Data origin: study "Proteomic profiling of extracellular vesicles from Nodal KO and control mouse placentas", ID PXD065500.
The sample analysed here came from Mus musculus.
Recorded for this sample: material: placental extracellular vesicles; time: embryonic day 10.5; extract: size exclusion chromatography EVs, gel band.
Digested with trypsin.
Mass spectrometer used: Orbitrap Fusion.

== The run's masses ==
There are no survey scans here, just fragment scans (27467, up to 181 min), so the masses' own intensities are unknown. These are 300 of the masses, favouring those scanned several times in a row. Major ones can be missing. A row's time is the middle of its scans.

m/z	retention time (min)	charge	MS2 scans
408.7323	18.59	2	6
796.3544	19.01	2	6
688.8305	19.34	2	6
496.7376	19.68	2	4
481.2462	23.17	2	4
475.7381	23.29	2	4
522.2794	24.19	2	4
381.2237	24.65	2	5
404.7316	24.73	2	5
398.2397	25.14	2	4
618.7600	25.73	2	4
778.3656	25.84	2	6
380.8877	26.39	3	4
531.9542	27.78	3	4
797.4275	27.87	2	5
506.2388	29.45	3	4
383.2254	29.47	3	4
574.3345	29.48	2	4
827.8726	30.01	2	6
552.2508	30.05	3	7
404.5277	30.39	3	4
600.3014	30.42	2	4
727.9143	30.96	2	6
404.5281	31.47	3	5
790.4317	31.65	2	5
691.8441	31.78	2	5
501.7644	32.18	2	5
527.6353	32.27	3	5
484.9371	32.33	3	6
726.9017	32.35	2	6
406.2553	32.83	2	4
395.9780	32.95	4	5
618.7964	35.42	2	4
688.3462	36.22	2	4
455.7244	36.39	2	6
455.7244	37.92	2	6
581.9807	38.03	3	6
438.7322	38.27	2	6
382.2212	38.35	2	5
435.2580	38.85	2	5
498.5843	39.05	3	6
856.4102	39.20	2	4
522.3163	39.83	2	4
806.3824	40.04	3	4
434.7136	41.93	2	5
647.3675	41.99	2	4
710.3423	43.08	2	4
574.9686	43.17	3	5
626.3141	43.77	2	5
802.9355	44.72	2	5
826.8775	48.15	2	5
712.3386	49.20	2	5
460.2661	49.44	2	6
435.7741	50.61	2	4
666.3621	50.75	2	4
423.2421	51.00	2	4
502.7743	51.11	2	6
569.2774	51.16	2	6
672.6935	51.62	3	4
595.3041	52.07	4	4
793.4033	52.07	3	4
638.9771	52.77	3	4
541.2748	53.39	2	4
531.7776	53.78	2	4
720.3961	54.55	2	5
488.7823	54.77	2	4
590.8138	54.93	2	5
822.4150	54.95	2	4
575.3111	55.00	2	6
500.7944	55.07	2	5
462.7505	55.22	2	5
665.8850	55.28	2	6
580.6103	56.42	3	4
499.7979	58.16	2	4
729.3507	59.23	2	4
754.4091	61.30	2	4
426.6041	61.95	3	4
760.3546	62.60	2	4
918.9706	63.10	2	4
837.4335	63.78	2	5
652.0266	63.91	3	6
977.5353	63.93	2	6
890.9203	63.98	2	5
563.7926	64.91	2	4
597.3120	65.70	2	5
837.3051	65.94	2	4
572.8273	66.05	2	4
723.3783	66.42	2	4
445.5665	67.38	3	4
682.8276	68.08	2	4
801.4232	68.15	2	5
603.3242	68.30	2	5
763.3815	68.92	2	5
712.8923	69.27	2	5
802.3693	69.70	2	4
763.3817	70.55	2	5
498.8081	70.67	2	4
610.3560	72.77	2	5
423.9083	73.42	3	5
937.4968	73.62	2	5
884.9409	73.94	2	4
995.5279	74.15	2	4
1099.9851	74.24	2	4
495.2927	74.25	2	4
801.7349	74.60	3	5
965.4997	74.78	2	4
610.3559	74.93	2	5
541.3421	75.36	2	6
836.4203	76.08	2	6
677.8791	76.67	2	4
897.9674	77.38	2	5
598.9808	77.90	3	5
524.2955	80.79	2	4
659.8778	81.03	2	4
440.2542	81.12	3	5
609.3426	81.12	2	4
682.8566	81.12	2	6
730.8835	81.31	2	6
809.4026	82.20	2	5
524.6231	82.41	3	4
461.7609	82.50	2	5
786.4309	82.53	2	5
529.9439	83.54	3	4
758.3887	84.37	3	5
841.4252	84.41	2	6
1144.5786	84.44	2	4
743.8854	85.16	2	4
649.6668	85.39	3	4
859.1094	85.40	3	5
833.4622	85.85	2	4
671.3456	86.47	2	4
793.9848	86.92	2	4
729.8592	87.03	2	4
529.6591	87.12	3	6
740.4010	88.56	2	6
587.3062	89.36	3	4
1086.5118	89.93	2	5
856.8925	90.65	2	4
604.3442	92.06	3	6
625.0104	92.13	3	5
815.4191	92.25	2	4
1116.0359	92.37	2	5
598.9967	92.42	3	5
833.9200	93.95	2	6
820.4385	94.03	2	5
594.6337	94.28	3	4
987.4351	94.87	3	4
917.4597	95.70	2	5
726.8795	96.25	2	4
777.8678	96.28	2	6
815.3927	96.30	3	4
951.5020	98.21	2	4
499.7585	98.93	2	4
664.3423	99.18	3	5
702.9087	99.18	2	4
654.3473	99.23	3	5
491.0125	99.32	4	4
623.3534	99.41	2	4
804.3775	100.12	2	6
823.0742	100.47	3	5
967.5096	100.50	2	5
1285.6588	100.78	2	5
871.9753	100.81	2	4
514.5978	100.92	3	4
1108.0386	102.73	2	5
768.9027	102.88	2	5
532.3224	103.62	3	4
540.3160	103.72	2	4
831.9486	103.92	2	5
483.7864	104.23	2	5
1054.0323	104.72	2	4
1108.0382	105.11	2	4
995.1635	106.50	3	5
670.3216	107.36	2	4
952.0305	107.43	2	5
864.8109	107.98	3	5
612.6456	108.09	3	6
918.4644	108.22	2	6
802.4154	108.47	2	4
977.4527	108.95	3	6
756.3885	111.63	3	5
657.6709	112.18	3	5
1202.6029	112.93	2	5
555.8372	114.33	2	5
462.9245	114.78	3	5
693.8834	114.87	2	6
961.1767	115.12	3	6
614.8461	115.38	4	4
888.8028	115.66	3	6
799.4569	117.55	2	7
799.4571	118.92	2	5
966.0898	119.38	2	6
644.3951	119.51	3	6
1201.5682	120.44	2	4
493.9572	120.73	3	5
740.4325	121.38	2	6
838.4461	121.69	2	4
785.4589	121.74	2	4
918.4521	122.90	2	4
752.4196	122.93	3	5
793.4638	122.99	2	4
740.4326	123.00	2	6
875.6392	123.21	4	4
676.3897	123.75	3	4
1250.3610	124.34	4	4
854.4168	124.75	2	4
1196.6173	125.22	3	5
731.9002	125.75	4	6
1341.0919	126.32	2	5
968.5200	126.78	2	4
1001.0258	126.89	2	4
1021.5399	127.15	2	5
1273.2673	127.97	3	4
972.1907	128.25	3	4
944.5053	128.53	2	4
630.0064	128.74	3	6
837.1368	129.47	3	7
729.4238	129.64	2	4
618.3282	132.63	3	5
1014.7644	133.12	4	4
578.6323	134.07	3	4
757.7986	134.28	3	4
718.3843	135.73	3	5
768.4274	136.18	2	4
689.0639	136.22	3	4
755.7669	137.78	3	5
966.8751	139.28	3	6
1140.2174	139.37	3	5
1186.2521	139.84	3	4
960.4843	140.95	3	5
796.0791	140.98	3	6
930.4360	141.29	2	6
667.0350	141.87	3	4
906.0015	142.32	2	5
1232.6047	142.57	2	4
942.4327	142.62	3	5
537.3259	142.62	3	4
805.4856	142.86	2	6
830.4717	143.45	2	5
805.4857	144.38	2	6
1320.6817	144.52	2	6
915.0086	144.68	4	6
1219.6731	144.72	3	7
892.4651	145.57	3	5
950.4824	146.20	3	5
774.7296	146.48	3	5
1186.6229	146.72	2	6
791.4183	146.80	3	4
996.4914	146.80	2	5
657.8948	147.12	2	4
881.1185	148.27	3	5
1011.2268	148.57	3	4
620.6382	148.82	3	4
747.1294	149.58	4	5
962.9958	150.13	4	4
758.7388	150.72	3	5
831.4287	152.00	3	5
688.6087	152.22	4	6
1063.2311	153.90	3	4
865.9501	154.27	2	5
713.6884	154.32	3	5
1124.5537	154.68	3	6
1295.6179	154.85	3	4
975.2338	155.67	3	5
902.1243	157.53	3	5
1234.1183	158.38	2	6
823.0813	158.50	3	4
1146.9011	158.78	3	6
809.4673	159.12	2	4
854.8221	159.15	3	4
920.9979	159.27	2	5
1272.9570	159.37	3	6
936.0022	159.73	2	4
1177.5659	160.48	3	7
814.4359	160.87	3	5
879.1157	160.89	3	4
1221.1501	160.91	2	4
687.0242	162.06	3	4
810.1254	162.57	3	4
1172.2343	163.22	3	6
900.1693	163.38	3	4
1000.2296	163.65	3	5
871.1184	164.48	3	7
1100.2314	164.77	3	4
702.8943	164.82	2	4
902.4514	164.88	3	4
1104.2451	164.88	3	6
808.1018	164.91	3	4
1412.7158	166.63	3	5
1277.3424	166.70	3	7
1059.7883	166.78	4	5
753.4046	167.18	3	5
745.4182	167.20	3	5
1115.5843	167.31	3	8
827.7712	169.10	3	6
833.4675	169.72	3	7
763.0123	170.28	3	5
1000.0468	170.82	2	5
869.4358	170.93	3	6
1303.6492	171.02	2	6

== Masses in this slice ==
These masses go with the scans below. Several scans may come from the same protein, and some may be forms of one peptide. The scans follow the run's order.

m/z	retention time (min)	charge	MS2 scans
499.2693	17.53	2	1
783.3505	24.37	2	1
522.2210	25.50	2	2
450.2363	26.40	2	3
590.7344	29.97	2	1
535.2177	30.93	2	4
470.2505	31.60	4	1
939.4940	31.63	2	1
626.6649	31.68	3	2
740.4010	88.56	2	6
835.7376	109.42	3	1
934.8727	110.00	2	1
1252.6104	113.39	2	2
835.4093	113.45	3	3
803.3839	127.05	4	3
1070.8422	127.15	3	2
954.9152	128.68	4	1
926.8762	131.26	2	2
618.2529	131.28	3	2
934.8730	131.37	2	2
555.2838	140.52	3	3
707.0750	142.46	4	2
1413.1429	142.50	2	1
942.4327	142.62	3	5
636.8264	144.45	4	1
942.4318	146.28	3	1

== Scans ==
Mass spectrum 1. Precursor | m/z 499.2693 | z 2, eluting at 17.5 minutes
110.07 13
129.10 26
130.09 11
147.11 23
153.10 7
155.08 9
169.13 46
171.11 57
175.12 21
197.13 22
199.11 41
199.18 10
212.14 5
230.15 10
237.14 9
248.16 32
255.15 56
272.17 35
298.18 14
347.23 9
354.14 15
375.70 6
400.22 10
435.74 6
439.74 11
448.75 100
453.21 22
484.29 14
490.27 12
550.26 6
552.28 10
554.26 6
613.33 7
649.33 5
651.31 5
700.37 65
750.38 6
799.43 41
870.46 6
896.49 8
Identified fragments: y1 +K 147.11 | y2 +T 248.16 | y3 +V 347.23 | y4 +H 484.29 | y5 +E 613.33 | y6 +S 700.37 | y7 +V 799.43 | y7²⁺ 400.22 | y8 +P 896.49 | y8²⁺ 448.75 | b2 +TP 199.11 | b3 +V 298.18 | b6 +SEH 651.31 | b7 +V 750.38 | b7²⁺ 375.70 | y1-H2O 129.10 | y1-NH3 130.09 | y2-H2O 230.15 | y8-H2O²⁺ 439.74 | a2 171.11 | prec-H2O²⁺ 490.27 | PV-CO internal 169.13 | PV internal 197.13 | HV internal 237.14 | SEH internal 354.14 | VSEH internal 453.21 | PVSEH internal 550.26 | PVSEHV internal 649.33 | immonium H 110.07
Peptide: TPVSEHVTK
ID confidence: 0.99

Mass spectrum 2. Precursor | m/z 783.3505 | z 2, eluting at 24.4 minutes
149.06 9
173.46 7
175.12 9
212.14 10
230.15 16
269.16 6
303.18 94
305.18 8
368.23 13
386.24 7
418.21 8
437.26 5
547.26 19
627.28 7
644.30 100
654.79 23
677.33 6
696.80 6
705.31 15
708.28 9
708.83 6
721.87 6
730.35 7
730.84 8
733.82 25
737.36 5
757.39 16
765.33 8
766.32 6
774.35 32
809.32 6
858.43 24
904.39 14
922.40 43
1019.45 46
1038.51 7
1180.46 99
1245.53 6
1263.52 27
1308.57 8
Identified fragments: y1 +R 175.12 | y2 +Q 303.18 | y3 +D 418.21 | y5 +PE 644.30 | y6 +L 757.39 | y7 +T 858.43 | y9 +C[+58.0055]C[+58.0055] 1180.46 | y10 +K 1308.57 | y10²⁺ 654.79 | y11²⁺ +T 705.31 | y12²⁺ +G 733.82 | b4 386.24 | b5 +C[+58.0055] 547.26 | b6 +C[+58.0055] 708.28 | b7 +T 809.32 | b8 +L 922.40 | b9 +P 1019.45 | b11 +ED 1263.52 | y5-NH3 627.28 | y11-NH3²⁺ 696.80 | b4-H2O 368.23 | b8-H2O 904.39 | b11-H2O 1245.53 | a3 230.15 | prec-H2O²⁺ 774.35
Peptide: VGTKC[+58.0055]C[+58.0055]TLPEDQR
ID confidence: 0.90

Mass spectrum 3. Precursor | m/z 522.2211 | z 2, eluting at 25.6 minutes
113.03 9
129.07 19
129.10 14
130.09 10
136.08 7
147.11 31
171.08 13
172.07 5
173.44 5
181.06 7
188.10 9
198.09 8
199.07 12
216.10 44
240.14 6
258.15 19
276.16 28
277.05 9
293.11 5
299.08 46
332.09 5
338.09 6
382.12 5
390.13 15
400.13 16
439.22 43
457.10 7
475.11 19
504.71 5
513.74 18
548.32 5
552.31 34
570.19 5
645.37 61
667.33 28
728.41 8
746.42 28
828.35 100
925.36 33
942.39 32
Identified fragments: y1 +K 147.11 | y2 +E 276.16 | y3 +Y 439.22 | y4 +L 552.31 | y5 +D 667.33 | y6 +C[+58.0055] 828.35 | y7 +N 942.39 | b2 +TN 216.10 | y1-H2O 129.10 | y1-NH3 130.09 | y2-H2O 258.15 | y7-NH3 925.36 | b2-H2O 198.09 | b2-NH3 199.07 | b4-NH3 475.11 | a2 188.10 | C[+58.0055]D internal 277.05 | YE internal 293.11 | C[+58.0055]DL internal 390.13 | immonium Y 136.08
Peptide: TNC[+58.0055]DLYEK
ID confidence: 0.90

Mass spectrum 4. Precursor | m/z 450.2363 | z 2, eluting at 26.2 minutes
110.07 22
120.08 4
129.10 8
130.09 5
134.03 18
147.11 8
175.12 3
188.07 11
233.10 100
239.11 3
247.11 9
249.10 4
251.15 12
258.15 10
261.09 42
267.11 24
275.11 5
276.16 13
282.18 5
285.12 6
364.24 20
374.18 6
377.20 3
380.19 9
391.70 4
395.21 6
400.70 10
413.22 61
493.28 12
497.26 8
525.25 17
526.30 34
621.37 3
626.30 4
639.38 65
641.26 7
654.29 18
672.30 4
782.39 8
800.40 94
Identified fragments: y1 +K 147.11 | y2 +E 276.16 | y3 +H 413.22 | y4 +L 526.30 | y5 +L 639.38 | y6 +C[+58.0055] 800.40 | y6²⁺ 400.70 | b2 +VC[+58.0055] 261.09 | b3 +L 374.18 | y1-H2O 129.10 | y1-NH3 130.09 | y2-H2O 258.15 | y3-H2O 395.21 | y5-H2O 621.37 | y6-H2O 782.39 | y6-H2O²⁺ 391.70 | a2 233.10 | HE-CO internal 239.11 | C[+58.0055]L-CO internal 247.11 | HE-H2O internal 249.10 | LH internal 251.15 | HE internal 267.11 | C[+58.0055]L internal 275.11 | LLH internal 364.24 | LHE internal 380.19 | LLHE internal 493.28 | C[+58.0055]LLH internal 525.25 | immonium H 110.07
Peptide: VC[+58.0055]LLHEK
ID confidence: 0.90

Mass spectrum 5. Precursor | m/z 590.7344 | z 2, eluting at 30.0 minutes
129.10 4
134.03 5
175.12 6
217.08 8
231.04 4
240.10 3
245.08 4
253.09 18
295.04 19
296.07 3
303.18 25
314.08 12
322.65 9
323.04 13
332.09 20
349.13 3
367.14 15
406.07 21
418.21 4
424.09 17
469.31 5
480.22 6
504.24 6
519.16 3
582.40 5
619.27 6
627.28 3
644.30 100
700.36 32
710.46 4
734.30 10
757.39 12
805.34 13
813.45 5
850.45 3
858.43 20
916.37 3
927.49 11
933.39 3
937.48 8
Against scan 2, this peptide measures about 385.23 Da lighter. The peaks in common include that scan's y1, y2, y3, y5, y6 and y7. Moved by the same mass: scan 2's b6 to 323.04 (b2 here), b7 to 424.09 (b3 here).
Identified fragments: y1 +R 175.12 | y2 +Q 303.18 | y3 +D 418.21 | y5 +PE 644.30 | y5²⁺ 322.65 | y6 +L 757.39 | y7 +T 858.43 | b2 +C[+58.0055]C[+58.0055] 323.04 | b3 +T 424.09 | y5-NH3 627.28 | b3-H2O 406.07 | b4-H2O 519.16 | a1 134.03 | a2 295.04 | ED-CO internal 217.08 | ED internal 245.08
Peptide: C[+58.0055]C[+58.0055]TLPEDQR
ID confidence: 0.90
Probable second peptide in the scan: DHNIPGELER (2+, m/z 590.29): b2 253.09 | b3 367.14 | b4 480.22 | y6 700.36 | y7 813.45 | y8 927.49

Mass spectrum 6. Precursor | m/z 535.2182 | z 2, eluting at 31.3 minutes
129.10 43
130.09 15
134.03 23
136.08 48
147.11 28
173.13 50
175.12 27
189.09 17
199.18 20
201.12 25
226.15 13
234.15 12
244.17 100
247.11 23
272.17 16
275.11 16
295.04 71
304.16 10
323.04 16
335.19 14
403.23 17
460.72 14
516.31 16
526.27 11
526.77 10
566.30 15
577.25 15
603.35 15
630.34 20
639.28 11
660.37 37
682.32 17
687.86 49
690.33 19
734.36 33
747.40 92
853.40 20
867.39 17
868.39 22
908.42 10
Identified fragments: y1 +R 175.12 | y2 +E 304.16 | y3 +V 403.23 | y5 +SL 603.35 | y6 +G 660.37 | y7 +S 747.40 | y8 +C[+58.0055] 908.42 | b2 +C[+58.0055]C[+58.0055] 323.04 | a1 134.03 | a2 295.04
Peptide: C[+58.0055]C[+58.0055]SGSLVER
ID confidence: 0.90

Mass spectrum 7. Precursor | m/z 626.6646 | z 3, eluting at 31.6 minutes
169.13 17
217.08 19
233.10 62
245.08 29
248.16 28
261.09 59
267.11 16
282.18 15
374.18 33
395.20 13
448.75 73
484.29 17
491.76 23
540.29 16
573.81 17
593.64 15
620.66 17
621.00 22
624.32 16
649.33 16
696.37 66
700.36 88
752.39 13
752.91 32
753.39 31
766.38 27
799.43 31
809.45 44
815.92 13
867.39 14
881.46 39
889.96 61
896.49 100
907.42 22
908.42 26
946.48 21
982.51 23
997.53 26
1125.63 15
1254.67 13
Relative to scan 4, the neutral mass is about 978.51 Da heavier. Shared peaks include scan 4's b2 and b3. Moved by the same mass, divided by the ion's charge: scan 4's y1 to 1125.63 (y10 here), y2 to 1254.67 (y11 here), y6²⁺ to 889.96 (y15²⁺ here).
Identified fragments: y2 +TK 248.16 | y4 +HV 484.29 | y6 +SE 700.36 | y7 +V 799.43 | y8 +P 896.49 | y8²⁺ 448.75 | y9 +T 997.53 | y10 +K 1125.63 | y11 +E 1254.67 | y12²⁺ +H 696.37 | y13²⁺ +L 752.91 | y14²⁺ +L 809.45 | y15²⁺ +C[+58.0055] 889.96 | y15³⁺ 593.64 | b2 +VC[+58.0055] 261.09 | b3 +L 374.18 | b5 +LH 624.32 | b7 +EK 881.46 | b8 +T 982.51 | b8²⁺ 491.76 | b13²⁺ 766.38 | b14²⁺ +V 815.92 | a2 233.10 | prec-H2O³⁺ 620.66 | SE internal 217.08 | HE internal 267.11 | HEK internal 395.20 | PVSEHV internal 649.33 | prec-H2O³⁺ M+1 621.00
Peptide: VC[+58.0055]LLHEKTPVSEHVTK
ID confidence: 0.90

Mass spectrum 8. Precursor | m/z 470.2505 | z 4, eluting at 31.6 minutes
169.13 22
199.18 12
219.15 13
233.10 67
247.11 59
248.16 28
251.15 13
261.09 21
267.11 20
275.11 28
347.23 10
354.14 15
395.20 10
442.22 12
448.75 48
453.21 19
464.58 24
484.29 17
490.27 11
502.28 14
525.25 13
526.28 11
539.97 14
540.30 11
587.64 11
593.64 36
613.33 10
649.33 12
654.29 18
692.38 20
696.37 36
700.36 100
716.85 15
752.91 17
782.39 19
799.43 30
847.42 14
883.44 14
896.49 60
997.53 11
Same neutral mass as scan 7, at another charge and at about the same time. Recurring here: that scan's y6, y7, y8, y8²⁺, y9, y12²⁺, y13²⁺ and y15³⁺.
Identified fragments: y2 +TK 248.16 | y3 +V 347.23 | y4 +H 484.29 | y5 +E 613.33 | y6 +S 700.36 | y7 +V 799.43 | y8 +P 896.49 | y8²⁺ 448.75 | y9 +T 997.53 | y12²⁺ +HEK 696.37 | y12³⁺ 464.58 | y13²⁺ +L 752.91 | y13³⁺ 502.28 | y14³⁺ +L 539.97 | y15³⁺ +C[+58.0055] 593.64 | b2 +VC[+58.0055] 261.09 | y9-H2O²⁺ 490.27 | a2 233.10 | C[+58.0055]L-CO internal 247.11 | LH internal 251.15 | HE internal 267.11 | C[+58.0055]L internal 275.11 | SEH internal 354.14 | HEK internal 395.20 | VSEH internal 453.21 | C[+58.0055]LLH internal 525.25 | PVSEHV internal 649.33 | y14³⁺ M+1 540.30
Peptide: VC[+58.0055]LLHEKTPVSEHVTK
ID confidence: 0.90

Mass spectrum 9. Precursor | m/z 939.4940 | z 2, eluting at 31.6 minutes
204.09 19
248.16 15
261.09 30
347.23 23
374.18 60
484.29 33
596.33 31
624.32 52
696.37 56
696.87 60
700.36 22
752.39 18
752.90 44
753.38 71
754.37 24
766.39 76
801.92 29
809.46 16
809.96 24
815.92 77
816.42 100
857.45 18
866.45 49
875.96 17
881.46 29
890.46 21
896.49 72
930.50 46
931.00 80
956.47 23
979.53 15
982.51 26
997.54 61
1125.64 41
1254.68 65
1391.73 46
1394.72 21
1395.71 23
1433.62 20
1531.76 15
Same neutral mass as scan 8, in a different charge state and at about the same time. Recurring here: that scan's b2, y2, y3, y4, y6, y8, y9 and y12²⁺.
Identified fragments: y2 +TK 248.16 | y3 +V 347.23 | y4 +H 484.29 | y6 +SE 700.36 | y8 +PV 896.49 | y9 +T 997.54 | y10 +K 1125.64 | y11 +E 1254.68 | y12 +H 1391.73 | y12²⁺ 696.37 | y14²⁺ +LL 809.46 | b2 +VC[+58.0055] 261.09 | b3 +L 374.18 | b5 +LH 624.32 | b6 +E 753.38 | b7 +K 881.46 | b8 +T 982.51 | b12 1394.72 | b13 +H 1531.76 | b13²⁺ 766.39 | b14²⁺ +V 815.92 | b15²⁺ +T 866.45 | y9-H2O 979.53 | b15-H2O²⁺ 857.45 | a5 596.33 | prec-H2O²⁺ 930.50 | prec-NH3²⁺ 931.00 | y12²⁺ M+1 696.87 | b6 M+1 754.37 | y14²⁺ M+1 809.96 | b14²⁺ M+1 816.42 | b12 M+1 1395.71
Peptide: VC[+58.0055]LLHEKTPVSEHVTK
ID confidence: 0.90

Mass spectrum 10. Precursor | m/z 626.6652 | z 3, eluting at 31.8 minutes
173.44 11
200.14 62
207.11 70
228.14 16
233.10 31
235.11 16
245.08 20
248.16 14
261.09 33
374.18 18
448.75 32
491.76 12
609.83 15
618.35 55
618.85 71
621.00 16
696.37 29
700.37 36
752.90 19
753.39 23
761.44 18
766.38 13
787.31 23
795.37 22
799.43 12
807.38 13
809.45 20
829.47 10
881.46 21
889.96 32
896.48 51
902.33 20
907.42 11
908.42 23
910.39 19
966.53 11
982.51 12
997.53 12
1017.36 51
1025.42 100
Same neutral mass as scan 9, at another charge and at about the same time. The peaks in common include that scan's b8, b13²⁺, y2, y6, y8, y9, y12²⁺ and y14²⁺.
Identified fragments: y2 +TK 248.16 | y6 700.37 | y7 +V 799.43 | y8 +P 896.48 | y8²⁺ 448.75 | y9 +T 997.53 | y12²⁺ +HEK 696.37 | y13²⁺ +L 752.90 | y14²⁺ +L 809.45 | y15²⁺ +C[+58.0055] 889.96 | b2 +VC[+58.0055] 261.09 | b3 +L 374.18 | b7 881.46 | b8 +T 982.51 | b8²⁺ 491.76 | b13²⁺ 766.38 | a2 233.10
Peptide: VC[+58.0055]LLHEKTPVSEHVTK
ID confidence: 0.90

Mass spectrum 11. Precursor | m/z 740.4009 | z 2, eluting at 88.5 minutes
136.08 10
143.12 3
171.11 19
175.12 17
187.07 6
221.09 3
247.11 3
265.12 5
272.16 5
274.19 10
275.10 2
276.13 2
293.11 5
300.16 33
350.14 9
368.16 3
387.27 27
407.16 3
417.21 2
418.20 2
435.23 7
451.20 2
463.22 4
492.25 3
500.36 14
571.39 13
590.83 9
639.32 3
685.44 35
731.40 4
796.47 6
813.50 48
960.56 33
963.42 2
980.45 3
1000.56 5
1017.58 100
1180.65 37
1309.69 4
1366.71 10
Identified fragments: y1 +R 175.12 | y2 +V 274.19 | y3 +L 387.27 | y4 +I 500.36 | y5 +A 571.39 | y6 +N 685.44 | y7 +Q 813.50 | y8 +F 960.56 | y9 +G 1017.58 | y10 +Y 1180.65 | y10²⁺ 590.83 | y11 +E 1309.69 | y12 +G 1366.71 | b2 +LG 171.11 | b3 +E 300.16 | b4 +Y 463.22 | b9 980.45 | y7-NH3 796.47 | y9-NH3 1000.56 | b9-NH3 963.42 | a2 143.12 | a3 272.16 | a4 435.23 | prec-H2O²⁺ 731.40 | GE internal 187.07 | YG internal 221.09 | EY-CO internal 265.12 | EY-H2O internal 275.10 | FQ internal 276.13 | EY internal 293.11 | GEY internal 350.14 | YGF internal 368.16 | GEYG internal 407.16 | immonium Y 136.08
Peptide: LGEYGFQNAILVR
ID confidence: 0.50
Alternative assignments: LGEYGFQNALIVR (0.50)
The sequence fits with Ile and with Leu.

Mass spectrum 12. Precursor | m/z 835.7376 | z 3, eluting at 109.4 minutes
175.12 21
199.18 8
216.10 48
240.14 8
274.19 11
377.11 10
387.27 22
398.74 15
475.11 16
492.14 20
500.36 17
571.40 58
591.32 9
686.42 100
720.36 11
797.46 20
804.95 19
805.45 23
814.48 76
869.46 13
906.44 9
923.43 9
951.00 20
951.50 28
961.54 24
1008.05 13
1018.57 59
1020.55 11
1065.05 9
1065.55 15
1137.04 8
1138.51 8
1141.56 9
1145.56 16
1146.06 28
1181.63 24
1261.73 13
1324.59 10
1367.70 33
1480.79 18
Identified fragments: y1 +R 175.12 | y2 +V 274.19 | y3 +L 387.27 | y4 +I 500.36 | y5 +A 571.40 | y6 +N[+0.9840] 686.42 | y7 +Q 814.48 | y8 +F 961.54 | y9 +G 1018.57 | y10 +Y 1181.63 | y10²⁺ 591.32 | y12 +GE 1367.70 | y13 +L 1480.79 | y14²⁺ +K 804.95 | y15²⁺ +E 869.46 | y16²⁺ +Y 951.00 | y18²⁺ +DL 1065.05 | y19²⁺ +C[+58.0055] 1145.56 | b2 +TN 216.10 | b3 +C[+58.0055] 377.11 | b4 +D 492.14 | b9 1138.51 | b11 +GE 1324.59 | y7-NH3 797.46 | y19-NH3²⁺ 1137.04 | b4-NH3 475.11 | y14²⁺ M+1 805.45 | y16²⁺ M+1 951.50 | y18²⁺ M+1 1065.55 | y19²⁺ M+1 1146.06
Peptide: TNC[+58.0055]DLYEKLGEYGFQN[+0.9840]AILVR
ID confidence: 0.90

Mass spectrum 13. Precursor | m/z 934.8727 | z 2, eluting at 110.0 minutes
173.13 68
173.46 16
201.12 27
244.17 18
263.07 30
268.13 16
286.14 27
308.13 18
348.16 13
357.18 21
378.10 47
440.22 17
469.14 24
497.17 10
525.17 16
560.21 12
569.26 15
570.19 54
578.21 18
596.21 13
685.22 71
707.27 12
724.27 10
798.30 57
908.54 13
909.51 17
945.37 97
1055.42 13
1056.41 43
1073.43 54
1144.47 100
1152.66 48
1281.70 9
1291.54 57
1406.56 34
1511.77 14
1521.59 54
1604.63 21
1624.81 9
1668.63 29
Identified fragments: y2 +C[+58.0055]K 308.13 | y3 +C[+58.0055] 469.14 | y4 +T 570.19 | y5 +D 685.22 | y6 +L 798.30 | y7 +F 945.37 | y8 +Q 1073.43 | y9 +A 1144.47 | y10 +F 1291.54 | y11 +D 1406.56 | y12 +D 1521.59 | y13 +M[+15.9949] 1668.63 | b2 +TV 201.12 | b3 +M[+15.9949] 348.16 | b5 +DD 578.21 | y8-H2O 1055.42 | y8-NH3 1056.41 | y13-CH4SO 1604.63 | b5-H2O 560.21 | b6-H2O 707.27 | a2 173.13 | M[+15.9949]D internal 263.07 | M[+15.9949]DD internal 378.10 | M[+15.9949]DDF internal 525.17
Peptide: TVM[+15.9949]DDFAQFLDTC[+58.0055]C[+58.0055]K
ID confidence: 0.90

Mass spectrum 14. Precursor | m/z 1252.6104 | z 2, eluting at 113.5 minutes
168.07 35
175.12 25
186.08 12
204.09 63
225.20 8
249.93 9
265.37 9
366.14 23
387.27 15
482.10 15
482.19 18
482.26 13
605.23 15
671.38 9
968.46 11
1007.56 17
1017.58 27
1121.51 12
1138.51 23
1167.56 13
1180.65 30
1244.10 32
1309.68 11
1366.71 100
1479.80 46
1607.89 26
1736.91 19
Compared with scan 12, the neutral mass is about 0.98 Da lighter. The peaks in common include scan 12's b9, y1 and y3. Shifted by that mass: that scan's y9 to 1017.58, y10 to 1180.65, y12 to 1366.71, y13 to 1479.80.
Identified fragments: y1 +R 175.12 | y3 +LV 387.27 | y9 1017.58 | y10 +Y 1180.65 | y11 +E 1309.68 | y12 +G 1366.71 | y13 +L 1479.80 | y14 +K 1607.89 | y15 +E 1736.91 | b5 605.23 | b9 1138.51 | b9-NH3 1121.51 | prec-NH3²⁺ 1244.10
Peptide: TNC[+58.0055]DLYEKLGEYGFQNAILVR
ID confidence: 0.90

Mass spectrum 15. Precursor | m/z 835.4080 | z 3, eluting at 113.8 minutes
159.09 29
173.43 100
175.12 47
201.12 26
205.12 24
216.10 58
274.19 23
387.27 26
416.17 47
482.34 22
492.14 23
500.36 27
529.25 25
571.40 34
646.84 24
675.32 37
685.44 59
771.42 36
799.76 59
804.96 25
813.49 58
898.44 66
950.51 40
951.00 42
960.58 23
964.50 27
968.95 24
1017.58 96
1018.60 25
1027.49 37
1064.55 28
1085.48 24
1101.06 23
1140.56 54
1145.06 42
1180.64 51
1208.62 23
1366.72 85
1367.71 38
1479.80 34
Same neutral mass as scan 14, in a different charge state and at about the same time. Recurring here: scan 14's y1, y3, y9, y10, y12 and y13.
Identified fragments: y1 +R 175.12 | y2 +V 274.19 | y3 +L 387.27 | y4 +I 500.36 | y5 +A 571.40 | y6 +N 685.44 | y7 +Q 813.49 | y8 +F 960.58 | y9 +G 1017.58 | y10 +Y 1180.64 | y12 +GE 1366.72 | y13 +L 1479.80 | y16²⁺ +YEK 950.51 | y18²⁺ +DL 1064.55 | y19²⁺ +C[+58.0055] 1145.06 | b2 +TN 216.10 | b4 +C[+58.0055]D 492.14 | y4-H2O 482.34 | y11-NH3²⁺ 646.84 | y16²⁺ M+1 951.00 | y9 M+1 1018.60 | y12 M+1 1367.71
Peptide: TNC[+58.0055]DLYEKLGEYGFQNAILVR
ID confidence: 0.90

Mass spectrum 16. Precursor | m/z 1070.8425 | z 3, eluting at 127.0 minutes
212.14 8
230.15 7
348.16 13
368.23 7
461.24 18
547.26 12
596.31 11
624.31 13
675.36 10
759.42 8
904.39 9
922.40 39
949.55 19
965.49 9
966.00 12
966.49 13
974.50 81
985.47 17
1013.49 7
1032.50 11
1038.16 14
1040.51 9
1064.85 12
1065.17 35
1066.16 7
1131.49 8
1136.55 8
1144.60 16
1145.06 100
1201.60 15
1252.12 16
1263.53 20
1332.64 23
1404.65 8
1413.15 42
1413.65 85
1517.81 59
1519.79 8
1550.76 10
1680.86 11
Relative to scan 2, the neutral mass is about 1644.82 Da heavier. The peaks in common include that scan's b5, b8 and b11.
Identified fragments: y8 949.55 | y13 1550.76 | y16²⁺ +QRL 974.50 | y19²⁺ +PED 1145.06 | y20²⁺ +L 1201.60 | y21²⁺ +T 1252.12 | y22²⁺ +C[+58.0055] 1332.64 | y23²⁺ +C[+58.0055] 1413.15 | b5 547.26 | b8 +C[+58.0055]TL 922.40 | b11 +PED 1263.53 | b19²⁺ 1131.49 | y16-H2O²⁺ 965.49 | y19-NH3²⁺ 1136.55 | b4-H2O 368.23 | b8-H2O 904.39 | a3 230.15 | prec-H2O³⁺ 1064.85 | prec-NH3³⁺ 1065.17 | y16-H2O²⁺ M+1 966.00 | y16-H2O²⁺ M+2 966.49 | y23²⁺ M+1 1413.65
Peptide: VGTKC[+58.0055]C[+58.0055]TLPEDQRLPC[+58.0055]VEDYLSAILNR
ID confidence: 0.90
Probable second peptide in the scan: SPYLYPLYGLGELPQGFAR (2+, m/z 1071.06): b3 348.16 | b4 461.24 | b5 624.31 | y6 675.36 | y11 1144.60 | y14 1517.81 | y15 1680.86

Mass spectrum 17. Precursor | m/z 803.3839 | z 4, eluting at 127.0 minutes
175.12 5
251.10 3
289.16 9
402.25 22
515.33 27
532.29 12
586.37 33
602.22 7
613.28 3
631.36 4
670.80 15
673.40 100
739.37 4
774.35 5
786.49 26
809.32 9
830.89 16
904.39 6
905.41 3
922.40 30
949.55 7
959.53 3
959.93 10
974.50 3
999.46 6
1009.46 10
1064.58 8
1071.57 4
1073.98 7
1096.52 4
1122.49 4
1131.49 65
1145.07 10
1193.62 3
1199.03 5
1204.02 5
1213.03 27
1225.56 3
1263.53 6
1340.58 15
The same neutral mass as scan 16, in a different charge state and at about the same time. Recurring here: that scan's b8, b11, b19²⁺, y8, y16²⁺ and y19²⁺.
Identified fragments: y1 +R 175.12 | y2 +N 289.16 | y3 +L 402.25 | y4 +I 515.33 | y5 +A 586.37 | y6 +S 673.40 | y7 +L 786.49 | y8 +Y 949.55 | y9 +D 1064.58 | y10 +E 1193.62 | y16²⁺ 974.50 | y19²⁺ +PED 1145.07 | b7 809.32 | b8 +L 922.40 | b11 +PED 1263.53 | b13²⁺ +QR 774.35 | b14²⁺ +L 830.89 | b16²⁺ +PC[+58.0055] 959.93 | b17²⁺ +V 1009.46 | b18²⁺ +E 1073.98 | b19²⁺ +D 1131.49 | b20²⁺ +Y 1213.03 | b8-H2O 904.39 | b19-H2O²⁺ 1122.49 | b20-H2O²⁺ 1204.02 | PC[+58.0055]VED internal 602.22 | PEDQRL internal 739.37 | b8-H2O M+1 905.41
Peptide: VGTKC[+58.0055]C[+58.0055]TLPEDQRLPC[+58.0055]VEDYLSAILNR
ID confidence: 0.90

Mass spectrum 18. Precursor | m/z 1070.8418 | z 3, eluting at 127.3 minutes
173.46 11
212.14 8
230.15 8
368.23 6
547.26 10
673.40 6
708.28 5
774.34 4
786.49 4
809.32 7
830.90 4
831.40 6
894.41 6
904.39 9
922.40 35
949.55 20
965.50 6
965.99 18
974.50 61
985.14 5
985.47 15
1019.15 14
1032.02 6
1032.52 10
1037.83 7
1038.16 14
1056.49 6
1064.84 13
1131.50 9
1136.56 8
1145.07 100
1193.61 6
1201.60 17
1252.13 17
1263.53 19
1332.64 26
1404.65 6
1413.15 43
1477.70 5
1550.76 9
The same precursor as scan 16 and at about the same time. Recurring here: that scan's y8, y13, y16²⁺, y19²⁺, y20²⁺, y21²⁺, y22²⁺ and y23²⁺.
Identified fragments: y6 673.40 | y7 +L 786.49 | y8 +Y 949.55 | y10 +ED 1193.61 | y13 +PC[+58.0055]V 1550.76 | y16²⁺ +QRL 974.50 | y17²⁺ +D 1032.02 | y19²⁺ +PE 1145.07 | y20²⁺ +L 1201.60 | y21²⁺ +T 1252.13 | y22²⁺ +C[+58.0055] 1332.64 | y23²⁺ +C[+58.0055] 1413.15 | y24³⁺ +K 985.14 | y26³⁺ +GT 1037.83 | b5 547.26 | b6 +C[+58.0055] 708.28 | b7 +T 809.32 | b8 +L 922.40 | b11 +PED 1263.53 | b13²⁺ +QR 774.34 | b14²⁺ +L 830.90 | b19²⁺ 1131.50 | y16-H2O²⁺ 965.50 | y16-NH3²⁺ 965.99 | y19-NH3²⁺ 1136.56 | y23-NH3²⁺ 1404.65 | b4-H2O 368.23 | b8-H2O 904.39 | a3 230.15 | a8 894.41 | prec-H2O³⁺ 1064.84 | b14²⁺ M+1 831.40 | y24³⁺ M+1 985.47 | y17²⁺ M+1 1032.52 | y26³⁺ M+1 1038.16
Peptide: VGTKC[+58.0055]C[+58.0055]TLPEDQRLPC[+58.0055]VEDYLSAILNR
ID confidence: 0.90

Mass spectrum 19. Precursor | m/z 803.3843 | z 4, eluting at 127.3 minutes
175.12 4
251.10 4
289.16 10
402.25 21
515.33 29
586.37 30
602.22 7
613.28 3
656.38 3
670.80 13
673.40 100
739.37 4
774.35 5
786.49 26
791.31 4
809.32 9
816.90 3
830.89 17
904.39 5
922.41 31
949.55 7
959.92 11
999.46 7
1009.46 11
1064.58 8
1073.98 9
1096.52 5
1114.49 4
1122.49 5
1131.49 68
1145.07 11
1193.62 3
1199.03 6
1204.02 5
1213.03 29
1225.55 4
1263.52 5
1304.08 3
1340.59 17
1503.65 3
Same precursor as scan 17 and at about the same time. Shared peaks include that scan's y4, y5, y6, y7, y8, y9, y10 and y19²⁺.
Identified fragments: y1 +R 175.12 | y2 +N 289.16 | y3 +L 402.25 | y4 +I 515.33 | y5 +A 586.37 | y6 +S 673.40 | y7 +L 786.49 | y8 +Y 949.55 | y9 +D 1064.58 | y10 +E 1193.62 | y19²⁺ 1145.07 | b7 809.32 | b8 +L 922.41 | b11 +PED 1263.52 | b13²⁺ +QR 774.35 | b14²⁺ +L 830.89 | b16²⁺ +PC[+58.0055] 959.92 | b17²⁺ +V 1009.46 | b18²⁺ +E 1073.98 | b19²⁺ +D 1131.49 | b20²⁺ +Y 1213.03 | y6-NH3 656.38 | b7-H2O 791.31 | b8-H2O 904.39 | b19-H2O²⁺ 1122.49 | b20-H2O²⁺ 1204.02 | b22-H2O²⁺ 1304.08 | PC[+58.0055]VED internal 602.22 | PEDQRL internal 739.37
Peptide: VGTKC[+58.0055]C[+58.0055]TLPEDQRLPC[+58.0055]VEDYLSAILNR
ID confidence: 0.90

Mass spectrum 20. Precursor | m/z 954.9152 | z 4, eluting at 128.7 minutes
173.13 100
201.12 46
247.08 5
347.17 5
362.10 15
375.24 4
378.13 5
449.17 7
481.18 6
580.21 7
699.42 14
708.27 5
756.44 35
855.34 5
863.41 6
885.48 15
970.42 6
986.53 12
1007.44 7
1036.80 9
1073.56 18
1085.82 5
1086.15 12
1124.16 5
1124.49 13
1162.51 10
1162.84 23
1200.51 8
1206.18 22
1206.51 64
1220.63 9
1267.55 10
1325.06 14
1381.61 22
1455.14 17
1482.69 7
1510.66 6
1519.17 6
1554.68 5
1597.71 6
Identified fragments: y3 +VTR 375.24 | y6 +PNL 699.42 | y7 +G 756.44 | y8 +E 885.48 | y9 +T 986.53 | y10 +S 1073.56 | y11 +F 1220.63 | y13 +TC[+58.0055] 1482.69 | y14 +D 1597.71 | y15²⁺ +K 863.41 | y22²⁺ 1267.55 | y23²⁺ +D 1325.06 | y25²⁺ +FL 1455.14 | y25³⁺ 970.42 | y26²⁺ +Q 1519.17 | y27²⁺ +A 1554.68 | y27³⁺ 1036.80 | y28³⁺ +F 1085.82 | y29³⁺ +D 1124.16 | y30³⁺ +D 1162.51 | y31³⁺ +M 1206.18 | b2 +TV 201.12 | y26-NH3²⁺ 1510.66 | a2 173.13 | MD internal 247.08 | FAQ internal 347.17 | MDD internal 362.10 | DDF internal 378.13 | DDFA internal 449.17 | y28³⁺ M+1 1086.15 | y29³⁺ M+1 1124.49 | y30³⁺ M+1 1162.84 | y31³⁺ M+1 1206.51
Peptide: TVMDDFAQFLDTC[+58.0055]C[+58.0055]KAADKDTC[+58.0055]FSTEGPNLVTR
ID confidence: 0.90

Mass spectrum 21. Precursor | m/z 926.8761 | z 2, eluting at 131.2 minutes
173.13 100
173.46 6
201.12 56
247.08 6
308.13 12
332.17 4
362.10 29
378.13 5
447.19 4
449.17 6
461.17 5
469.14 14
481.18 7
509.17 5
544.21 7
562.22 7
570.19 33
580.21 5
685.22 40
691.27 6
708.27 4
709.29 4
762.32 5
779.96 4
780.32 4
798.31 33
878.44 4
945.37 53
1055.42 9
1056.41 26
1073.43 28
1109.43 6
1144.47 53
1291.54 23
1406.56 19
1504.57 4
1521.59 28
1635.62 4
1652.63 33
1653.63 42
Compared with scan 13, the neutral mass is about 15.99 Da lighter. Recurring here: that scan's y5, y6, y7, y8, y9, y10, y11 and y12. Shifted by that mass: scan 13's b3 to 332.17, b5 to 562.22, y13 to 1652.63.
Identified fragments: y2 +C[+58.0055]K 308.13 | y3 +C[+58.0055] 469.14 | y4 +T 570.19 | y5 +D 685.22 | y6 +L 798.31 | y7 +F 945.37 | y8 +Q 1073.43 | y9 +A 1144.47 | y10 +F 1291.54 | y11 +D 1406.56 | y12 +D 1521.59 | y13 +M 1652.63 | b2 +TV 201.12 | b3 +M 332.17 | b4 +D 447.19 | b5 +D 562.22 | b6 +F 709.29 | y8-NH3 1056.41 | y12-NH3 1504.57 | y13-NH3 1635.62 | b5-H2O 544.21 | b6-H2O 691.27 | b7-H2O 762.32 | a2 173.13 | MD internal 247.08 | MDD internal 362.10 | DDF internal 378.13 | DDFA internal 449.17 | VMDD internal 461.17 | MDDF internal 509.17 | y13 M+1 1653.63
Peptide: TVMDDFAQFLDTC[+58.0055]C[+58.0055]K
ID confidence: 0.90

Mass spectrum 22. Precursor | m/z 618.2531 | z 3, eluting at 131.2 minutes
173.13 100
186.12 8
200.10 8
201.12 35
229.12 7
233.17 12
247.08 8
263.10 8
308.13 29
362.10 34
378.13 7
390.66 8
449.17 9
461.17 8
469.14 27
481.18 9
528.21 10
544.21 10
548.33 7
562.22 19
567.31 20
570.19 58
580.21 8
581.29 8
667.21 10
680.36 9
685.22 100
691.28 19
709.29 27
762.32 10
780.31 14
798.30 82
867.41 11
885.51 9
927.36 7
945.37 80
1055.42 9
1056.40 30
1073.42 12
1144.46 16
Same neutral mass as scan 21, in a different charge state and at about the same time. Recurring here: scan 21's y2, y3, y4, y5, y6, y7, y8 and y9.
Identified fragments: y2 +C[+58.0055]K 308.13 | y3 +C[+58.0055] 469.14 | y4 +T 570.19 | y5 +D 685.22 | y6 +L 798.30 | y7 +F 945.37 | y8 +Q 1073.42 | y9 +A 1144.46 | b2 +TV 201.12 | b5 +MDD 562.22 | b6 +F 709.29 | y5-H2O 667.21 | y7-H2O 927.36 | y8-NH3 1056.40 | y8-H2O²⁺ 528.21 | b5-H2O 544.21 | b6-H2O 691.28 | b7-H2O 762.32 | a2 173.13 | AQ internal 200.10 | LD internal 229.12 | MD internal 247.08 | DF internal 263.10 | MDD internal 362.10 | DDF internal 378.13 | DDFA internal 449.17 | VMDD internal 461.17
Peptide: TVMDDFAQFLDTC[+58.0055]C[+58.0055]K
ID confidence: 0.90

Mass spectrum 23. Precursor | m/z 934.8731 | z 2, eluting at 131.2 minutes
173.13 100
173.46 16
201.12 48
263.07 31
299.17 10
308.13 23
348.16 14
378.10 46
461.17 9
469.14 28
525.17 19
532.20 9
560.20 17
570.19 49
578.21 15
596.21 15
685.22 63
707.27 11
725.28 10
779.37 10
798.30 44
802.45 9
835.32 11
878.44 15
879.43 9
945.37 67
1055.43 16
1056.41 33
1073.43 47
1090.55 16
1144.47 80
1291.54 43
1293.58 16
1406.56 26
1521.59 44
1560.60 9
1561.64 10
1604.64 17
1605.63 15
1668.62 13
Same precursor as scan 13, but 21 min later. Shared peaks include that scan's y6, y7, y8, y9, y10, y11, y12 and y13.
Identified fragments: y2 +C[+58.0055]K 308.13 | y3 +C[+58.0055] 469.14 | y4 +T 570.19 | y5 +D 685.22 | y6 +L 798.30 | y7 +F 945.37 | y8 +Q 1073.43 | y9 +A 1144.47 | y10 +F 1291.54 | y11 +D 1406.56 | y12 +D 1521.59 | y13 +M[+15.9949] 1668.62 | b2 +TV 201.12 | b3 +M[+15.9949] 348.16 | b5 +DD 578.21 | b6 +F 725.28 | y8-H2O 1055.43 | y8-NH3 1056.41 | y13-CH4SO 1604.64 | b5-H2O 560.20 | b6-H2O 707.27 | a2 173.13 | M[+15.9949]D internal 263.07 | M[+15.9949]DD internal 378.10 | M[+15.9949]DDF internal 525.17 | y13-CH4SO M+1 1605.63
Peptide: TVM[+15.9949]DDFAQFLDTC[+58.0055]C[+58.0055]K
ID confidence: 0.90

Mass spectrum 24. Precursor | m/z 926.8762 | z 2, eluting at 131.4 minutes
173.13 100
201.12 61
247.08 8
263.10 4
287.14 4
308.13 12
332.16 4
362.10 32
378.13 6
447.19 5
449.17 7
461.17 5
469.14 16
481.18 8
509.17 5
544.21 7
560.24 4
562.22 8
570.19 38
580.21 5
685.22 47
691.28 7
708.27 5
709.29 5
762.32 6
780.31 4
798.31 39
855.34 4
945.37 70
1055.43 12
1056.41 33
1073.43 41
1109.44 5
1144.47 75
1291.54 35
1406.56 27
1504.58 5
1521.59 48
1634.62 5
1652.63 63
The same precursor as scan 21 and at about the same time. The peaks in common include that scan's y6, y7, y8, y9, y10, y11, y12 and y13.
Identified fragments: y2 +C[+58.0055]K 308.13 | y3 +C[+58.0055] 469.14 | y4 +T 570.19 | y5 +D 685.22 | y6 +L 798.31 | y7 +F 945.37 | y8 +Q 1073.43 | y9 +A 1144.47 | y10 +F 1291.54 | y11 +D 1406.56 | y12 +D 1521.59 | y13 +M 1652.63 | b2 +TV 201.12 | b3 +M 332.16 | b4 +D 447.19 | b5 +D 562.22 | b6 +F 709.29 | y8-NH3 1056.41 | y12-NH3 1504.58 | y13-H2O 1634.62 | b5-H2O 544.21 | b6-H2O 691.28 | b7-H2O 762.32 | a2 173.13 | MD internal 247.08 | DF internal 263.10 | MDD internal 362.10 | DDF internal 378.13 | DDFA internal 449.17 | VMDD internal 461.17 | MDDF internal 509.17
Peptide: TVMDDFAQFLDTC[+58.0055]C[+58.0055]K
ID confidence: 0.90

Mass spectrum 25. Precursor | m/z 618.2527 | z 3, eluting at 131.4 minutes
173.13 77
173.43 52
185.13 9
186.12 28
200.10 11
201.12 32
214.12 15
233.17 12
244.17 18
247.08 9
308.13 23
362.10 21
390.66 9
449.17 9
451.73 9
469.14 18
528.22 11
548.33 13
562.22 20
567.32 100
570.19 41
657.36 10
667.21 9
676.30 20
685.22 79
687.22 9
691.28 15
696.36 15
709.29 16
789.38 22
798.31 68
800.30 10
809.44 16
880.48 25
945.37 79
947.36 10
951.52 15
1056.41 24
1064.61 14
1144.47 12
The same precursor as scan 22 and at about the same time. Recurring here: scan 22's b6, y2, y3, y4, y5, y6, y7 and y9.
Identified fragments: y2 +C[+58.0055]K 308.13 | y3 +C[+58.0055] 469.14 | y4 +T 570.19 | y5 +D 685.22 | y6 +L 798.31 | y7 +F 945.37 | y9 +AQ 1144.47 | b2 +TV 201.12 | b5 +MDD 562.22 | b6 +F 709.29 | y5-H2O 667.21 | y8-NH3 1056.41 | y8-H2O²⁺ 528.22 | b6-H2O 691.28 | a2 173.13 | AQ internal 200.10 | MD internal 247.08 | MDD internal 362.10 | DDFA internal 449.17
Peptide: TVMDDFAQFLDTC[+58.0055]C[+58.0055]K
ID confidence: 0.90
Probable second peptide in the scan: NVFDEAILAALEPPEPK (3+, m/z 618.33): b2 214.12 | y2 244.17 | y5 567.32 | b6 676.30 | y6 696.36 | b7 789.38 | y7 809.44 | y8 880.48 | y9 951.52 | y10 1064.61

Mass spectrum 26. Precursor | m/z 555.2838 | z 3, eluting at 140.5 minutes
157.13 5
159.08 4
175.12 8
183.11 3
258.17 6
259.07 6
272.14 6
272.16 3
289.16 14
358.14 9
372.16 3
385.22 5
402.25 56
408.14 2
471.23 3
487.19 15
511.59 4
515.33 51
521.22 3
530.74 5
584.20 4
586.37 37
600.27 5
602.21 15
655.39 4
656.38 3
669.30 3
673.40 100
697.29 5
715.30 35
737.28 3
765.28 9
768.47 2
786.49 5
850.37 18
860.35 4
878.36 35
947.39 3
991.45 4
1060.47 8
Compared with scan 17, this peptide measures about 1546.68 Da lighter. Recurring here: scan 17's y1, y2, y3, y4, y5, y6 and y7.
Identified fragments: y1 +R 175.12 | y2 +N 289.16 | y3 +L 402.25 | y4 +I 515.33 | y4²⁺ 258.17 | y5 +A 586.37 | y6 +S 673.40 | y7 +L 786.49 | b3 +LPC[+58.0055] 372.16 | b4 +V 471.23 | b5 +E 600.27 | b6 +D 715.30 | b7 +Y 878.36 | b8 +L 991.45 | y2-NH3 272.14 | y3-NH3 385.22 | y6-H2O 655.39 | y7-H2O 768.47 | b6-H2O 697.29 | b7-H2O 860.35 | b9-H2O 1060.47 | a7 850.37 | SA internal 159.08 | PC[+58.0055] internal 259.07 | LSA internal 272.16 | PC[+58.0055]V internal 358.14 | EDY internal 408.14 | PC[+58.0055]VE internal 487.19 | EDYL internal 521.22 | PC[+58.0055]VED internal 602.21 | PC[+58.0055]VEDY internal 765.28
Peptide: LPC[+58.0055]VEDYLSAILNR
ID confidence: 0.90

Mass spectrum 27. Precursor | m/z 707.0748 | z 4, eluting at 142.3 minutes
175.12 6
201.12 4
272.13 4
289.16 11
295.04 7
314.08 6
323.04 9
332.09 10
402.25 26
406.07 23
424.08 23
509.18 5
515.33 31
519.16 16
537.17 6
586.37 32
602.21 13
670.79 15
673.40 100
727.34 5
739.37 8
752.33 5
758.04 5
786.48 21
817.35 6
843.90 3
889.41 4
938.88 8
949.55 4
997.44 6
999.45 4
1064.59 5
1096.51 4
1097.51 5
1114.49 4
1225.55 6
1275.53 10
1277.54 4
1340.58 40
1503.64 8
Relative to scan 18, this peptide measures about 385.23 Da lighter. The peaks in common include scan 18's y6, y7 and y8. Moved by the same mass, divided by the ion's charge: that scan's b6 to 323.04 (b2 here), b7 to 424.08 (b3 here), b8 to 537.17 (b4 here), b19²⁺ to 938.88 (b15²⁺ here).
Identified fragments: y1 +R 175.12 | y2 +N 289.16 | y3 +L 402.25 | y4 +I 515.33 | y5 +A 586.37 | y6 +S 673.40 | y7 +L 786.48 | y8 +Y 949.55 | b2 +C[+58.0055]C[+58.0055] 323.04 | b3 +T 424.08 | b4 +L 537.17 | b10 1275.53 | b15²⁺ 938.88 | y2-NH3 272.13 | b3-H2O 406.07 | b4-H2O 519.16 | a2 295.04 | a4 509.18 | LS internal 201.12 | PC[+58.0055]VED internal 602.21 | PEDQRL internal 739.37
Peptide: C[+58.0055]C[+58.0055]TLPEDQRLPC[+58.0055]VEDYLSAILNR
ID confidence: 0.90

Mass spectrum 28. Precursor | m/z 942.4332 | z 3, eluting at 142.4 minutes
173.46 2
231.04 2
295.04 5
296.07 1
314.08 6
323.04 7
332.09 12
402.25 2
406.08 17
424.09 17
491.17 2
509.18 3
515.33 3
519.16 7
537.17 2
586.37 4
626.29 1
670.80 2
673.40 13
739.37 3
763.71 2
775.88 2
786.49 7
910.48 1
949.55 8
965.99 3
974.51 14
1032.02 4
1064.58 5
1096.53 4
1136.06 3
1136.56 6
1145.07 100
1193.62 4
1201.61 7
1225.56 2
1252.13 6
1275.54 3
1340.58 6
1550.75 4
Same neutral mass as scan 27, in a different charge state and at about the same time. The peaks in common include scan 27's b4, b10, y3, y4, y5, y6, y7 and y8.
Identified fragments: y3 +LNR 402.25 | y4 +I 515.33 | y5 +A 586.37 | y6 +S 673.40 | y7 +L 786.49 | y8 +Y 949.55 | y9 +D 1064.58 | y10 +E 1193.62 | y13 +PC[+58.0055]V 1550.75 | y13²⁺ 775.88 | y15²⁺ +RL 910.48 | y16²⁺ +Q 974.51 | y17²⁺ +D 1032.02 | y18²⁺ +E 1096.53 | y19²⁺ +P 1145.07 | y20²⁺ +L 1201.61 | y21²⁺ +T 1252.13 | b2 +C[+58.0055]C[+58.0055] 323.04 | b3 +T 424.09 | b4 +L 537.17 | b10 1275.54 | y16-NH3²⁺ 965.99 | y19-H2O²⁺ 1136.06 | y19-NH3²⁺ 1136.56 | b3-H2O 406.08 | b4-H2O 519.16 | a2 295.04 | a4 509.18 | PEDQR internal 626.29 | PEDQRL internal 739.37
Peptide: C[+58.0055]C[+58.0055]TLPEDQRLPC[+58.0055]VEDYLSAILNR
ID confidence: 0.90

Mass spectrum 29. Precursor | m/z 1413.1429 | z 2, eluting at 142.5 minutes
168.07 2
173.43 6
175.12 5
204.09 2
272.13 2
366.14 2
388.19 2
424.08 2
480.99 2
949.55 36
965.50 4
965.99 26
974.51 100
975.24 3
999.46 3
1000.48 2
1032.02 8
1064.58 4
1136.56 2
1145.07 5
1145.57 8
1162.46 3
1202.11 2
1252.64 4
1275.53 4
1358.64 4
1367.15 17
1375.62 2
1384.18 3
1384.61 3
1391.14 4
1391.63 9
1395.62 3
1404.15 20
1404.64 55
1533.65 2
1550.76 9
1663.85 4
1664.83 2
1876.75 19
Same neutral mass as scan 27, at another charge and at about the same time. Recurring here: scan 27's b3, b10, y1 and y8.
Identified fragments: y1 +R 175.12 | y8 949.55 | y9 +D 1064.58 | y13 1550.76 | y14 +L 1663.85 | y16²⁺ +QR 974.51 | y17²⁺ +D 1032.02 | y19²⁺ +PE 1145.07 | b3 +C[+58.0055]C[+58.0055]T 424.08 | b9 1162.46 | b10 +L 1275.53 | b15 1876.75 | y2-NH3 272.13 | y16-H2O²⁺ 965.50 | y16-NH3²⁺ 965.99 | y19-NH3²⁺ 1136.56 | prec-H2O²⁺ 1404.15 | prec-NH3²⁺ 1404.64 | y19²⁺ M+1 1145.57 | y14 M+1 1664.83
Peptide: C[+58.0055]C[+58.0055]TLPEDQRLPC[+58.0055]VEDYLSAILNR
ID confidence: 0.90

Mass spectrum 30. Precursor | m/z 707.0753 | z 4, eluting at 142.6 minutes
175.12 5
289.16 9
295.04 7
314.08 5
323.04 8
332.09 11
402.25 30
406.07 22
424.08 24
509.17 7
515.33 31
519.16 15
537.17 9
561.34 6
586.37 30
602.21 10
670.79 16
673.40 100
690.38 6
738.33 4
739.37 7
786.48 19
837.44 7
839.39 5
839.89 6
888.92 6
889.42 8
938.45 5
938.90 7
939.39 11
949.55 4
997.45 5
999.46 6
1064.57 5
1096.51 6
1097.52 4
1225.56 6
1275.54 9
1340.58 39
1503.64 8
Same neutral mass as scan 29, at another charge and at about the same time. Shared peaks include that scan's b3, b10, y1, y8 and y9.
Identified fragments: y1 +R 175.12 | y2 +N 289.16 | y3 +L 402.25 | y4 +I 515.33 | y5 +A 586.37 | y6 +S 673.40 | y7 +L 786.48 | y8 +Y 949.55 | y9 +D 1064.57 | b2 +C[+58.0055]C[+58.0055] 323.04 | b3 +T 424.08 | b4 +L 537.17 | b10 1275.54 | b3-H2O 406.07 | b4-H2O 519.16 | a2 295.04 | a4 509.17 | PC[+58.0055]VED internal 602.21 | PEDQRL internal 739.37
Peptide: C[+58.0055]C[+58.0055]TLPEDQRLPC[+58.0055]VEDYLSAILNR
ID confidence: 0.90

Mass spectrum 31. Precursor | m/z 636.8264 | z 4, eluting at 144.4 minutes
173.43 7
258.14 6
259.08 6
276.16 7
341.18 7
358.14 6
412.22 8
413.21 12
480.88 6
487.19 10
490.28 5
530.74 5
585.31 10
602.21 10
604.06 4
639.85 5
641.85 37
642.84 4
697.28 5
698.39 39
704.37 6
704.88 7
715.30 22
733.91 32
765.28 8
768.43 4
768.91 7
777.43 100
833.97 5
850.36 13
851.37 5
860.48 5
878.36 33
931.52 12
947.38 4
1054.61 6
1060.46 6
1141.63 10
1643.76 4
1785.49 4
Relative to scan 26, this peptide measures about 880.45 Da heavier. Shared peaks include that scan's b6 and b7. Moved by the same mass, divided by the ion's charge: scan 26's y4²⁺ to 698.39 (y11²⁺ here).
Identified fragments: y2 +EK 276.16 | y3 +H 413.21 | y9²⁺ 585.31 | y10²⁺ +L 641.85 | y11²⁺ +I 698.39 | y12²⁺ +A 733.91 | y13²⁺ +S 777.43 | y14²⁺ +L 833.97 | b6 715.30 | b7 +Y 878.36 | y2-H2O 258.14 | y13-H2O²⁺ 768.43 | y13-NH3²⁺ 768.91 | b6-H2O 697.28 | a7 850.36 | PC[+58.0055] internal 259.08 | PC[+58.0055]V internal 358.14 | PC[+58.0055]VE internal 487.19 | PC[+58.0055]VED internal 602.21 | PC[+58.0055]VEDY internal 765.28 | a7 M+1 851.37
Peptide: LPC[+58.0055]VEDYLSAILNRVC[+58.0055]LLHEK
ID confidence: 0.90

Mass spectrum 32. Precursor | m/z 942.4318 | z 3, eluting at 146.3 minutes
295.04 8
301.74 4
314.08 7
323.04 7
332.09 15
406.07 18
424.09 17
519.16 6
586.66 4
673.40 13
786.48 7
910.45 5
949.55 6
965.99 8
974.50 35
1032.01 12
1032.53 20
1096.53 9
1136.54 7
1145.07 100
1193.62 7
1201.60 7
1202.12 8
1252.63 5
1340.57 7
Same neutral mass as scan 30, in a different charge state, but 4 min later. The peaks in common include that scan's b2, b3, y6, y7 and y8.
Identified fragments: y6 673.40 | y7 +L 786.48 | y8 +Y 949.55 | y10 +ED 1193.62 | y16²⁺ 974.50 | y17²⁺ +D 1032.01 | y18²⁺ +E 1096.53 | y19²⁺ +P 1145.07 | y20²⁺ +L 1201.60 | b2 +C[+58.0055]C[+58.0055] 323.04 | b3 +T 424.09 | y16-NH3²⁺ 965.99 | y19-NH3²⁺ 1136.54 | b3-H2O 406.07 | b4-H2O 519.16 | a2 295.04 | y17²⁺ M+1 1032.53 | y20²⁺ M+1 1202.12
Peptide: C[+58.0055]C[+58.0055]TLPEDQRLPC[+58.0055]VEDYLSAILNR
ID confidence: 0.90

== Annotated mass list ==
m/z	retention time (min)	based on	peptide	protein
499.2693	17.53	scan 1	TPVSEHVTK	Alb
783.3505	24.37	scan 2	VGTKC[+58.0055]C[+58.0055]TLPEDQR	Alb
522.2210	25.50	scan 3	TNC[+58.0055]DLYEK	Alb
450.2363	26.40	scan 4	VC[+58.0055]LLHEK	Alb
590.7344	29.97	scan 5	C[+58.0055]C[+58.0055]TLPEDQR	Alb
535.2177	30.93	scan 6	C[+58.0055]C[+58.0055]SGSLVER	Alb
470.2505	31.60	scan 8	VC[+58.0055]LLHEKTPVSEHVTK	Alb
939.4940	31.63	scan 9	VC[+58.0055]LLHEKTPVSEHVTK	Alb
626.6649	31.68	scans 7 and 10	VC[+58.0055]LLHEKTPVSEHVTK	Alb
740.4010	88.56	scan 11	LGEYGFQNAILVR (I or L uncertain)	Alb
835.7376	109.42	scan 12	TNC[+58.0055]DLYEKLGEYGFQN[+0.9840]AILVR	Alb
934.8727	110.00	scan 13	TVM[+15.9949]DDFAQFLDTC[+58.0055]C[+58.0055]K	Alb
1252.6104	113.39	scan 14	TNC[+58.0055]DLYEKLGEYGFQNAILVR	Alb
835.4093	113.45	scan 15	TNC[+58.0055]DLYEKLGEYGFQNAILVR	Alb
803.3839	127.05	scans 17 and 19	VGTKC[+58.0055]C[+58.0055]TLPEDQRLPC[+58.0055]VEDYLSAILNR	Alb
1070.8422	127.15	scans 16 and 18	VGTKC[+58.0055]C[+58.0055]TLPEDQRLPC[+58.0055]VEDYLSAILNR	Alb
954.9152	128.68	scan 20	TVMDDFAQFLDTC[+58.0055]C[+58.0055]KAADKDTC[+58.0055]FSTEGPNLVTR	Alb
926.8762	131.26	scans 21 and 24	TVMDDFAQFLDTC[+58.0055]C[+58.0055]K	Alb
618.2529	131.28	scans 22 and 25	TVMDDFAQFLDTC[+58.0055]C[+58.0055]K	Alb
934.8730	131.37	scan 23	TVM[+15.9949]DDFAQFLDTC[+58.0055]C[+58.0055]K	Alb
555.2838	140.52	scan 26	LPC[+58.0055]VEDYLSAILNR	Alb
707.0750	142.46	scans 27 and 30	C[+58.0055]C[+58.0055]TLPEDQRLPC[+58.0055]VEDYLSAILNR	Alb
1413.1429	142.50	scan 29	C[+58.0055]C[+58.0055]TLPEDQRLPC[+58.0055]VEDYLSAILNR	Alb
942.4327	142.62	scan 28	C[+58.0055]C[+58.0055]TLPEDQRLPC[+58.0055]VEDYLSAILNR	Alb
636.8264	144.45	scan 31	LPC[+58.0055]VEDYLSAILNRVC[+58.0055]LLHEK	Alb
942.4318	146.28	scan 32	C[+58.0055]C[+58.0055]TLPEDQRLPC[+58.0055]VEDYLSAILNR	Alb

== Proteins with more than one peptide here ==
- Scans 1, 2, 3, 4, 5, 6, 7, 8, 9, 10, 11, 12, 13, 14, 15, 16, 17, 18, 19, 20, 21, 22, 23, 24, 25, 26, 27, 28, 29, 30, 31 and 32: 15 peptides of Albumin (Alb, P07724). These scans cover residues 414-434, 457-508 and 570-602 of its 608 residues.